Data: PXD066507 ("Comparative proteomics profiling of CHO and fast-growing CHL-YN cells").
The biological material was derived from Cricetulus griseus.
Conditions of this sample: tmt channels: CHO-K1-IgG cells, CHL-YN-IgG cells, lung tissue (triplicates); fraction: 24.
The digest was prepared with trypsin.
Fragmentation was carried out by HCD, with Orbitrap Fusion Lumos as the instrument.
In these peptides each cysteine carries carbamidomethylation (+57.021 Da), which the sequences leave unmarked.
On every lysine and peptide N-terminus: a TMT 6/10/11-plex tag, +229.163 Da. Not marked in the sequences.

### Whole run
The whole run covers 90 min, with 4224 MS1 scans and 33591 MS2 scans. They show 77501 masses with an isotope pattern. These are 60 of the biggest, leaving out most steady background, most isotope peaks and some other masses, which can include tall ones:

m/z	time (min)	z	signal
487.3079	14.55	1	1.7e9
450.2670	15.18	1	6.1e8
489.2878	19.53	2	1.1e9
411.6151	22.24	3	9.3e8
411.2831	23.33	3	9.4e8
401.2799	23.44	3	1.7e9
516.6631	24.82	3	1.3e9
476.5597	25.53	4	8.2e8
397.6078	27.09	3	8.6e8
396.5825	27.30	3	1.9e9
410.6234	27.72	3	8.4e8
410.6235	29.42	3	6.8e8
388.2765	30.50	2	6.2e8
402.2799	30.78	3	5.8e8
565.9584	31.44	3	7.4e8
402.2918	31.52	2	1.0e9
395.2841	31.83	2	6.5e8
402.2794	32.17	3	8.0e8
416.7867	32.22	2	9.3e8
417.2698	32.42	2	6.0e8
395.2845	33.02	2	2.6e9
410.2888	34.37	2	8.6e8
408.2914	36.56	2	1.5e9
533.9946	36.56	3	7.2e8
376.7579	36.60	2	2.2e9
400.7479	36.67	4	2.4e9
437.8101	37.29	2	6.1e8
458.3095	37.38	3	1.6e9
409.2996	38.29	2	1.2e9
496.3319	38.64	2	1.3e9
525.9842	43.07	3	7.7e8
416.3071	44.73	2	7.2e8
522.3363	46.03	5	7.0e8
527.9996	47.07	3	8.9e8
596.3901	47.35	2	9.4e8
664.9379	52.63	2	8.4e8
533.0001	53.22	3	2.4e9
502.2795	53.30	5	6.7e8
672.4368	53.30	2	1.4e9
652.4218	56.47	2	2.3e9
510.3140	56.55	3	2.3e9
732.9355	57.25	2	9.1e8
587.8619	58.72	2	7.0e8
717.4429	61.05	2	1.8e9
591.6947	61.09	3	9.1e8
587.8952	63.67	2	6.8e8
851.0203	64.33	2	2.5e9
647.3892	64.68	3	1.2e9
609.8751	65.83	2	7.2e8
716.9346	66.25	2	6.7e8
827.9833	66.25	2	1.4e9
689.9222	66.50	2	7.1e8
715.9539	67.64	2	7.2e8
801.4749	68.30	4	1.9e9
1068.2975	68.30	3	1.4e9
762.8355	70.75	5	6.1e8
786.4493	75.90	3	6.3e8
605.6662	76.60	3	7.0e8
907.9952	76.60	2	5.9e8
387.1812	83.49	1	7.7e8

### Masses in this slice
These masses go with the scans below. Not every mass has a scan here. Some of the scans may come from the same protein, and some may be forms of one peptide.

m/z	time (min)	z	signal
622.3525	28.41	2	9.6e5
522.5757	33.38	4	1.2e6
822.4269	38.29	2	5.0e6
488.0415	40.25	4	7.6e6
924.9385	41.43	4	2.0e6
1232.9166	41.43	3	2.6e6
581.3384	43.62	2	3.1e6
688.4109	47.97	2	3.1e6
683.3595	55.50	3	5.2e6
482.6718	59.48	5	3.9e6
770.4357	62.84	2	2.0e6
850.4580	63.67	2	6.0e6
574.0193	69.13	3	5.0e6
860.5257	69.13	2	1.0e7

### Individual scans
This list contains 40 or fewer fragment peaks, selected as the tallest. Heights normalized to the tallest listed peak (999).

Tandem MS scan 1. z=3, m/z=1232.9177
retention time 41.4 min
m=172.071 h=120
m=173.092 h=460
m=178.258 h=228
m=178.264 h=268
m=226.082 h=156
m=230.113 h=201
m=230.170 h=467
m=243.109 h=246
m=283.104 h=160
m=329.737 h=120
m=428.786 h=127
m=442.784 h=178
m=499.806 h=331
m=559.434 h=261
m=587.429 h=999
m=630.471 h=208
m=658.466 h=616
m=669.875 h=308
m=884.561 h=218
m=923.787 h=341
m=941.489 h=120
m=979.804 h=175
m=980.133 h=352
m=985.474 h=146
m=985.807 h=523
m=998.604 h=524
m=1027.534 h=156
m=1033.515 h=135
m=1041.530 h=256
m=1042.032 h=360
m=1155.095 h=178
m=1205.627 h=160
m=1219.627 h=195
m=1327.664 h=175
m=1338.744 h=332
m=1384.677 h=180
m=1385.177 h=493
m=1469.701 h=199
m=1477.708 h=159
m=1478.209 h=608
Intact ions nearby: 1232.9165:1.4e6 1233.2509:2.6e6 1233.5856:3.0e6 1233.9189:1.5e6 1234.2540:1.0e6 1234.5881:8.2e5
Putative peptide: KAPENPQDEEERAELNQSEDADAAENGAGGP
Match confidence: fairly high, 90%
Peak identities: 173.092 [y2]; 230.113 [y3]; 587.429 [b1]; 658.466 [b2]; 329.737 [b2++]; 884.561 [b4]; 442.784 [b4++]; 998.604 [b5]; 499.806 [b5++]; 1338.744 [b8]; 669.875 [b8++]; 941.489 [b12++]; 1041.530 [b14++]; 1155.095 [b16++]; 1384.677 [b20++]; 1477.708 [b22++]; 559.434 [a1]; 630.471 [a2]; 172.071 [internal NG]; 243.109 [internal NQ]; 230.170 [intact tag]; 1042.032 [b14++ 13C]; 1385.177 [b20++ 13C]

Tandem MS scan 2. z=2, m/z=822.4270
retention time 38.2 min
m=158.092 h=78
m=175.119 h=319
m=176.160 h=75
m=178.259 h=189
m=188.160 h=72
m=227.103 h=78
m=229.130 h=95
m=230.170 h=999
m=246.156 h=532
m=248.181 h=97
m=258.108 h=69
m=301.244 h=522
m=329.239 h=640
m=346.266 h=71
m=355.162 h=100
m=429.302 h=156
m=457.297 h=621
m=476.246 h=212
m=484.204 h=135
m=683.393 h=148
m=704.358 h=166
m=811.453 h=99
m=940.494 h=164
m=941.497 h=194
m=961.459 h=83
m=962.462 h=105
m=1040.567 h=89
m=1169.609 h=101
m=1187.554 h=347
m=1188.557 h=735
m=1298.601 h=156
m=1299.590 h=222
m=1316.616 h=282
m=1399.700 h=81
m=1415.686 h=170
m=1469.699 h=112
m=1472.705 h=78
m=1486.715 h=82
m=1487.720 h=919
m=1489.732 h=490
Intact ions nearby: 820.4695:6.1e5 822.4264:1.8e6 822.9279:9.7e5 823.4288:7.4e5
Putative peptide: VQPEQEVETEAR
Match confidence: high, 99%
Peak identities: 175.119 [y1]; 246.156 [y2]; 476.246 [y4]; 704.358 [y6]; 961.459 [y8]; 1187.554 [y10]; 329.239 [b1]; 457.297 [b2]; 683.393 [b4]; 811.453 [b5]; 940.494 [b6]; 158.092 [y1-NH3]; 229.130 [y2-NH3]; 301.244 [a1]; 429.302 [a2]; 227.103 [internal PE]; 258.108 [internal EQ]; 355.162 [internal QPE]; 484.204 [internal PEQE]; 230.170 [intact tag]; 941.497 [b6 13C]

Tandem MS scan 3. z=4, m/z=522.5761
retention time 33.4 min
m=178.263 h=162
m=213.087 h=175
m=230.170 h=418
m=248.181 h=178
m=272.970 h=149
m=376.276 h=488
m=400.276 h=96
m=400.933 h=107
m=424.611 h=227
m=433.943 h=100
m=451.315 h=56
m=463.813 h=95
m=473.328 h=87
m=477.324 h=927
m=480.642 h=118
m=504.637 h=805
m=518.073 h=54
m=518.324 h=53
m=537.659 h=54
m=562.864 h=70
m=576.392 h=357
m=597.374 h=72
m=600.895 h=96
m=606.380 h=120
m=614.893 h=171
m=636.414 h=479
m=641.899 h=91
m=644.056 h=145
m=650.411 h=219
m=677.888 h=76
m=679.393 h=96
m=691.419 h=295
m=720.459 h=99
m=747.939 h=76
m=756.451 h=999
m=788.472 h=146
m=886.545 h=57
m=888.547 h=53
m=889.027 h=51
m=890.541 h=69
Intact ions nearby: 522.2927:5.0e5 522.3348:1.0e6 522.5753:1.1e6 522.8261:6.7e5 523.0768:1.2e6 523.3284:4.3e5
Putative peptide: KTVRPTSAPDVTK
Match confidence: high, 99%
Peak identities: 376.276 [y1]; 477.324 [y2]; 576.392 [y3]; 691.419 [y4]; 788.472 [y5]; 614.893 [b7++]; 650.411 [b8++]; 433.943 [b8+++]; 756.451 [b10++]; 504.637 [b10+++]; 537.659 [b11+++]; 463.813 [b4-NH3++]; 562.864 [b6-NH3++]; 606.380 [b7-NH3++]; 641.899 [b8-NH3++]; 747.939 [b10-NH3++]; 518.073 [precursor-H2O++++]; 518.324 [precursor-NH3++++]; 213.087 [internal PD]; 230.170 [intact tag]

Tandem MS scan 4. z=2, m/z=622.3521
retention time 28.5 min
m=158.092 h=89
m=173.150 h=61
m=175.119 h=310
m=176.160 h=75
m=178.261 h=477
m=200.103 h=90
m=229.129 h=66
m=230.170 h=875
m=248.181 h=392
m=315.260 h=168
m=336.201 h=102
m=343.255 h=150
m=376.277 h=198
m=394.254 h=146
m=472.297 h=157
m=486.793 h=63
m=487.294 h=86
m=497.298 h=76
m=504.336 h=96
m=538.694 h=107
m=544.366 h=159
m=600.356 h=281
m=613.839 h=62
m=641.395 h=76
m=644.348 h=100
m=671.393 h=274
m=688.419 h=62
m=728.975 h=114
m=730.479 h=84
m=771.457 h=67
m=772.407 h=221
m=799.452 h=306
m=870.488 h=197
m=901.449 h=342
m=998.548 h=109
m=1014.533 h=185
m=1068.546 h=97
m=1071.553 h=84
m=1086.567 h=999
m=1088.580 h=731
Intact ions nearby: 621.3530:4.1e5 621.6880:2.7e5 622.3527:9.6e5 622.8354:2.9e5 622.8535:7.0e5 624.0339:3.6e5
Putative peptide: LEQAQAQAR
Match confidence: high, 99%
Peak identities: 175.119 [y1]; 644.348 [y6]; 772.407 [y7]; 901.449 [y8]; 343.255 [b1]; 472.297 [b2]; 600.356 [b3]; 671.393 [b4]; 799.452 [b5]; 870.488 [b6]; 998.548 [b7]; 158.092 [y1-NH3]; 229.129 [y2-NH3]; 315.260 [a1]; 771.457 [a5]; 613.839 [precursor-NH3++]; 230.170 [intact tag]

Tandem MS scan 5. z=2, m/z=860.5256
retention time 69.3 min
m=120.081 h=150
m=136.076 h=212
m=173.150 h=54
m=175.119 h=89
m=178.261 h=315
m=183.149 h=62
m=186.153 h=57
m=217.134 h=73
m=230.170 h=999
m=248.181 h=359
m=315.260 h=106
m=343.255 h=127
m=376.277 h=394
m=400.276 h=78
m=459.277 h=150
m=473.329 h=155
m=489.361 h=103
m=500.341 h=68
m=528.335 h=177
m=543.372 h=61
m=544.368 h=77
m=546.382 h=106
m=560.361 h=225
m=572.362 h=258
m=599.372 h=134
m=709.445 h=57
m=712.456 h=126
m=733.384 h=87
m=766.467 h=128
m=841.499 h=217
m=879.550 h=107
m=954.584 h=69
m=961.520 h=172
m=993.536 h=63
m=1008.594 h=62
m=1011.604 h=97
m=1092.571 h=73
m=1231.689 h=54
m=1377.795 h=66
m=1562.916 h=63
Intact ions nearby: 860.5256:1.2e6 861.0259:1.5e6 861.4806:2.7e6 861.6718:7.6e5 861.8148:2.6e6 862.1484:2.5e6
Putative peptide: LGQALELGYGLK
Match confidence: high, 99%
Peak identities: 376.277 [y1]; 489.361 [y2]; 546.382 [y3]; 709.445 [y4]; 766.467 [y5]; 879.550 [y6]; 1008.594 [y7]; 1377.795 [y11]; 343.255 [b1]; 400.276 [b2]; 528.335 [b3]; 599.372 [b4]; 712.456 [b5]; 841.499 [b6]; 954.584 [b7]; 1011.604 [b8]; 1231.689 [b10]; 315.260 [a1]; 500.341 [a3]; 136.076 [Y immonium]; 230.170 [intact tag]

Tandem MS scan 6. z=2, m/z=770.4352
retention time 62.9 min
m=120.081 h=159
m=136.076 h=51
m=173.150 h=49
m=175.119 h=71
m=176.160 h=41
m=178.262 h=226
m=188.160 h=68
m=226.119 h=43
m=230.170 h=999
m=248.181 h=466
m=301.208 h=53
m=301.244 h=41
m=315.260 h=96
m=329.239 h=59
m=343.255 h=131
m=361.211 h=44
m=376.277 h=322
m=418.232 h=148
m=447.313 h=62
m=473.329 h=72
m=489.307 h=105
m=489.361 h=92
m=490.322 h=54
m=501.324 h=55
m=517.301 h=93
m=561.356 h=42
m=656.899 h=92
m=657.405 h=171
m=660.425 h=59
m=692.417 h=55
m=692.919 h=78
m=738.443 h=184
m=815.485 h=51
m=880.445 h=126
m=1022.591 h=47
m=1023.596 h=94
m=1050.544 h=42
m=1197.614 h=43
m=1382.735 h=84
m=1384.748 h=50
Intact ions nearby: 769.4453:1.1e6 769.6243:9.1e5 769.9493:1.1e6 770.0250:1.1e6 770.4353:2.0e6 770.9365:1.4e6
Putative peptide: LFSMGDVNAK
Match confidence: high, 99%
Peak identities: 376.277 [y1]; 447.313 [y2]; 561.356 [y3]; 660.425 [y4]; 1050.544 [y8]; 1197.614 [y9]; 343.255 [b1]; 490.322 [b2]; 880.445 [b6]; 315.260 [a1]; 120.081 [F immonium]; 230.170 [intact tag]

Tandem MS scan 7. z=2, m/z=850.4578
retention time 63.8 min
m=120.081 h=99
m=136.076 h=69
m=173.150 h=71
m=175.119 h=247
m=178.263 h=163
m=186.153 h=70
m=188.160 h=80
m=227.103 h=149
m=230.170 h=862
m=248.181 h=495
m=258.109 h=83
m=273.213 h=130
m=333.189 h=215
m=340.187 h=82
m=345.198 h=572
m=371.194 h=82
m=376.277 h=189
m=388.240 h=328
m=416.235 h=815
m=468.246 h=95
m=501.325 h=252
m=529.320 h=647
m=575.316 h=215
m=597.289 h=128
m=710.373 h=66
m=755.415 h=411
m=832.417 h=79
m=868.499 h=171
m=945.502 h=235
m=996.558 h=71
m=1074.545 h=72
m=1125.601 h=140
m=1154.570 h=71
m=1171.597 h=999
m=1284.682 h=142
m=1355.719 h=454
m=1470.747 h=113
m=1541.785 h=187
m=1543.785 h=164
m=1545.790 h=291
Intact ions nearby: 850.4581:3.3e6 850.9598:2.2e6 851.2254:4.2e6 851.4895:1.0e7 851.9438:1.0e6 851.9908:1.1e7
Putative peptide: DALPELQELEASR
Match confidence: high, 99%
Peak identities: 175.119 [y1]; 333.189 [y3]; 575.316 [y5]; 832.417 [y7]; 945.502 [y8]; 1074.545 [y9]; 1171.597 [y10]; 1284.682 [y11]; 1355.719 [y12]; 345.198 [b1]; 416.235 [b2]; 529.320 [b3]; 755.415 [b5]; 868.499 [b6]; 996.558 [b7]; 1125.601 [b8]; 1154.570 [y10-NH3]; 388.240 [a2]; 501.325 [a3]; 227.103 [internal PE]; 258.109 [internal QE]; 340.187 [internal LPE]; 371.194 [internal ELQ]; 468.246 [internal PELQ]; 597.289 [internal PELQE]; 710.373 [internal PELQEL]; 230.170 [intact tag]

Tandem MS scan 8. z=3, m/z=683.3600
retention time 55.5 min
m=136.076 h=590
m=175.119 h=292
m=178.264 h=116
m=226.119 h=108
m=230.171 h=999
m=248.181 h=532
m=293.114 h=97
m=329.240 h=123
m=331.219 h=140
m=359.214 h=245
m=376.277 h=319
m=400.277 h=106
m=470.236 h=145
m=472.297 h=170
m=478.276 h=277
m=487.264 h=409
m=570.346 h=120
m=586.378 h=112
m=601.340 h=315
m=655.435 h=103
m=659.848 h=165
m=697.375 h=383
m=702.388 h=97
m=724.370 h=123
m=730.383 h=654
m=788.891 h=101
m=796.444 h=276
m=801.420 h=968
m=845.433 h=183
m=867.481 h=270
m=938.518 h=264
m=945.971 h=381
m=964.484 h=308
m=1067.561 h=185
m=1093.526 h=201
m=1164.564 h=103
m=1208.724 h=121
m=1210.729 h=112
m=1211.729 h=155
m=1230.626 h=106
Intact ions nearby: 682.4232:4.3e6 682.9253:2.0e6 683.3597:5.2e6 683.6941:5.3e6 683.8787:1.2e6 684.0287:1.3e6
Putative peptide: ELEEAYEAAVARPQSR
Match confidence: high, 99%
Peak identities: 175.119 [y1]; 487.264 [y4]; 478.276 [y9++]; 659.848 [y12++]; 724.370 [y13++]; 788.891 [y14++]; 845.433 [y15++]; 359.214 [b1]; 472.297 [b2]; 601.340 [b3]; 730.383 [b4]; 801.420 [b5]; 964.484 [b6]; 1093.526 [b7]; 1164.564 [b8]; 470.236 [y4-NH3]; 697.375 [y6-NH3]; 796.444 [y7-NH3]; 867.481 [y8-NH3]; 938.518 [y9-NH3]; 1067.561 [y10-NH3]; 1230.626 [y11-NH3]; 331.219 [a1]; 702.388 [a4]; 226.119 [internal PQ]; 293.114 [internal YE]; 136.076 [Y immonium]; 230.171 [intact tag]

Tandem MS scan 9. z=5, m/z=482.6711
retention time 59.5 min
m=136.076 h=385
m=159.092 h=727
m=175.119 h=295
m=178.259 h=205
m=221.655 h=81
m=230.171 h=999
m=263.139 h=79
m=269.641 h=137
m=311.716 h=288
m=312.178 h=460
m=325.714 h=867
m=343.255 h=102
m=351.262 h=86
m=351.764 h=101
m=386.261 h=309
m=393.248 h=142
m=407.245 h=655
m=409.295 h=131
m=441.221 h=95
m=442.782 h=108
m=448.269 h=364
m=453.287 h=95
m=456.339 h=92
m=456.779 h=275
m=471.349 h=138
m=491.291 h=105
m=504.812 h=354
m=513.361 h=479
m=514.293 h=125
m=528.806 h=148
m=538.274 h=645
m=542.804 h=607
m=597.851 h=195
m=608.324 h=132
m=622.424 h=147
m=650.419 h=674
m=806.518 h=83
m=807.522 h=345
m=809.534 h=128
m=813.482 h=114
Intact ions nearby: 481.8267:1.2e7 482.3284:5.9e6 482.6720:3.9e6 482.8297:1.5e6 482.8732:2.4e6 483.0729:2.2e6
Putative peptide: LLGHYVN(deam)GMWLKPEHR
Match confidence: high, 98%
Peak identities: 175.119 [y1]; 312.178 [y2]; 441.221 [y3]; 538.274 [y4]; 269.641 [y4++]; 448.269 [y5++]; 504.812 [y6++]; 597.851 [y7++]; 343.255 [b1]; 456.339 [b2]; 513.361 [b3]; 650.419 [b4]; 325.714 [b4++]; 813.482 [b5]; 407.245 [b5++]; 456.779 [b6++]; 514.293 [b7++]; 542.804 [b8++]; 608.324 [b9++]; 622.424 [a4]; 263.139 [internal YV]; 471.349 [internal LK]; 136.076 [Y immonium]; 159.092 [W immonium]; 230.171 [intact tag]

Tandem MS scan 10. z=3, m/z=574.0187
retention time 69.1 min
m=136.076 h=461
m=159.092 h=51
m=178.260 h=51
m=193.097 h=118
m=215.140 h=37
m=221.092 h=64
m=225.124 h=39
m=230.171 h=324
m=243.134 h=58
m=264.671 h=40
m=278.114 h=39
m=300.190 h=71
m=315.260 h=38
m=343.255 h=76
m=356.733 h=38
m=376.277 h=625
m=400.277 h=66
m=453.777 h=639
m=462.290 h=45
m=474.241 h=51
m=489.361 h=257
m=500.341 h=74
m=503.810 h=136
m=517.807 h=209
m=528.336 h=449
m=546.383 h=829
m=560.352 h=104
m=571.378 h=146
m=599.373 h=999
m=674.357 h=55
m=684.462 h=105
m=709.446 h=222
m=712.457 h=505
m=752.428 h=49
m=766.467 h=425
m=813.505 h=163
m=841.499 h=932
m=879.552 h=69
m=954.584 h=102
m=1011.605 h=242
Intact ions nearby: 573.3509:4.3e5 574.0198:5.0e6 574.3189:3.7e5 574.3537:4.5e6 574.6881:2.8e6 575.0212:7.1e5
Same neutral mass as scan 5, at another charge and at about the same time. Shared peaks include scan 5's b7, b8, y1, y2, y3, y4, y5 and y6.
Putative peptide: LGQALELGYGLK
Match confidence: high, 99%
Peak identities: 376.277 [y1]; 489.361 [y2]; 546.383 [y3]; 709.446 [y4]; 766.467 [y5]; 879.552 [y6]; 343.255 [b1]; 400.277 [b2]; 528.336 [b3]; 599.373 [b4]; 712.457 [b5]; 841.499 [b6]; 954.584 [b7]; 1011.605 [b8]; 315.260 [a1]; 500.341 [a3]; 571.378 [a4]; 684.462 [a5]; 813.505 [a6]; 193.097 [internal GY-CO]; 215.140 [internal LE-CO]; 221.092 [internal GY]; 225.124 [internal LE-H2O]; 243.134 [internal LE]; 278.114 [internal GYG]; 136.076 [Y immonium]; 230.171 [intact tag]

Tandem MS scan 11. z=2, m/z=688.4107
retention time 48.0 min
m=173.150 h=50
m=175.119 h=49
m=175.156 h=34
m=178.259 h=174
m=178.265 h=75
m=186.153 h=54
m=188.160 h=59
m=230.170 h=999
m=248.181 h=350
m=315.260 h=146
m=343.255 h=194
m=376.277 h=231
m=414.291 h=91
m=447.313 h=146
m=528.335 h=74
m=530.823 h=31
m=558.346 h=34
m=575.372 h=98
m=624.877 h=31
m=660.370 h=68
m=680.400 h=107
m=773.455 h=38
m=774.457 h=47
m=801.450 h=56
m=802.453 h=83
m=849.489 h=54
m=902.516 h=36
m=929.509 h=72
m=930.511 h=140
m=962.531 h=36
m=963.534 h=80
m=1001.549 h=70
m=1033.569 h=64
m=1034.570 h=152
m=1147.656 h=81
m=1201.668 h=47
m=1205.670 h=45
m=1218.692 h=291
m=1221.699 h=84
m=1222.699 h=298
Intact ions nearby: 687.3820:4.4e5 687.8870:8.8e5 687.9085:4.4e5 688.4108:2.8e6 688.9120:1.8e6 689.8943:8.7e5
Putative peptide: LANCLQAK
Match confidence: high, 99%
Peak identities: 376.277 [y1]; 447.313 [y2]; 575.372 [y3]; 962.531 [y6]; 1033.569 [y7]; 343.255 [b1]; 414.291 [b2]; 528.335 [b3]; 801.450 [b5]; 929.509 [b6]; 558.346 [y3-NH3]; 315.260 [a1]; 773.455 [a5]; 230.170 [intact tag]

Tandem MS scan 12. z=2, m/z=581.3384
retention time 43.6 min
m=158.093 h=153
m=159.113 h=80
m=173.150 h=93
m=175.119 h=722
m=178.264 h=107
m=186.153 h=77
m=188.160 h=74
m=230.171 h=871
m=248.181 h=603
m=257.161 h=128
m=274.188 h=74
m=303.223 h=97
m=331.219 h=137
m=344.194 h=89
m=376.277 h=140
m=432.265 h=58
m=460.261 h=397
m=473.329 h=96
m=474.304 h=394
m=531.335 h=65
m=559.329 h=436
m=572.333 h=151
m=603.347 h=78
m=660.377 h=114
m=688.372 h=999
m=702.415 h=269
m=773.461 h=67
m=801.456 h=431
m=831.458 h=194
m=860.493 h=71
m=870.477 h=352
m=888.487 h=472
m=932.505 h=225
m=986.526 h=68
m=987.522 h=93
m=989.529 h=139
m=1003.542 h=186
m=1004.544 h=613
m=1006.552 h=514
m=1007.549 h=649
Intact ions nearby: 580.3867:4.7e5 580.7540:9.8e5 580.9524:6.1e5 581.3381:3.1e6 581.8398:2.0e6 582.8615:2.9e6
Putative peptide: TEVELSVR
Match confidence: high, 99%
Peak identities: 175.119 [y1]; 274.188 [y2]; 474.304 [y4]; 603.347 [y5]; 702.415 [y6]; 831.458 [y7]; 331.219 [b1]; 460.261 [b2]; 559.329 [b3]; 688.372 [b4]; 801.456 [b5]; 888.487 [b6]; 158.093 [y1-NH3]; 257.161 [y2-NH3]; 344.194 [y3-NH3]; 870.477 [b6-H2O]; 303.223 [a1]; 432.265 [a2]; 531.335 [a3]; 660.377 [a4]; 773.461 [a5]; 860.493 [a6]; 572.333 [precursor-H2O++]; 230.171 [intact tag]

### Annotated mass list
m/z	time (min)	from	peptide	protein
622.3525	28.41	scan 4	LEQAQAQAR	Kank3
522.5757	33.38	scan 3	KTVRPTSAPDVTK	Triobp
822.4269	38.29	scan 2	VQPEQEVETEAR	Kank3
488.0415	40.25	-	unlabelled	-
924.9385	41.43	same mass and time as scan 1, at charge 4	KAPENPQDEEERAELNQSEDADAAENGAGGP	Ager
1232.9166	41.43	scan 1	KAPENPQDEEERAELNQSEDADAAENGAGGP	Ager
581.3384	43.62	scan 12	TEVELSVR	Aldh16a1
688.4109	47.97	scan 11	LANCLQAK	Aldh16a1
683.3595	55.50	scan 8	ELEEAYEAAVARPQSR	Kank3
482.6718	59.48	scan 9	LLGHYVN(deam)GMWLKPEHR	Aldh16a1
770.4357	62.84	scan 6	LFSMGDVNAK	Kank3
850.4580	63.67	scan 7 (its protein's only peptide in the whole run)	DALPELQELEASR	Slx9 (rests on one peptide)
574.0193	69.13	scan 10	LGQALELGYGLK	Aldh16a1
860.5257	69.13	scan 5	LGQALELGYGLK	Aldh16a1

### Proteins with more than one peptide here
- Scans 2, 4, 6 and 8: 4 peptides of KN motif and ankyrin repeat domain-containing protein 3 isoform X2 (Kank3, A0A9J7GZ29). These scans cover residues 161-169, 251-262, 400-415 and 689-698 of its 814 residues.
- Scans 5, 9, 10, 11 and 12: 4 peptides of Aldehyde dehydrogenase family 16 member A1 (Aldh16a1, G3I000). These scans cover residues 39-54, 68-75, 435-446 and 622-629 of its 802 residues.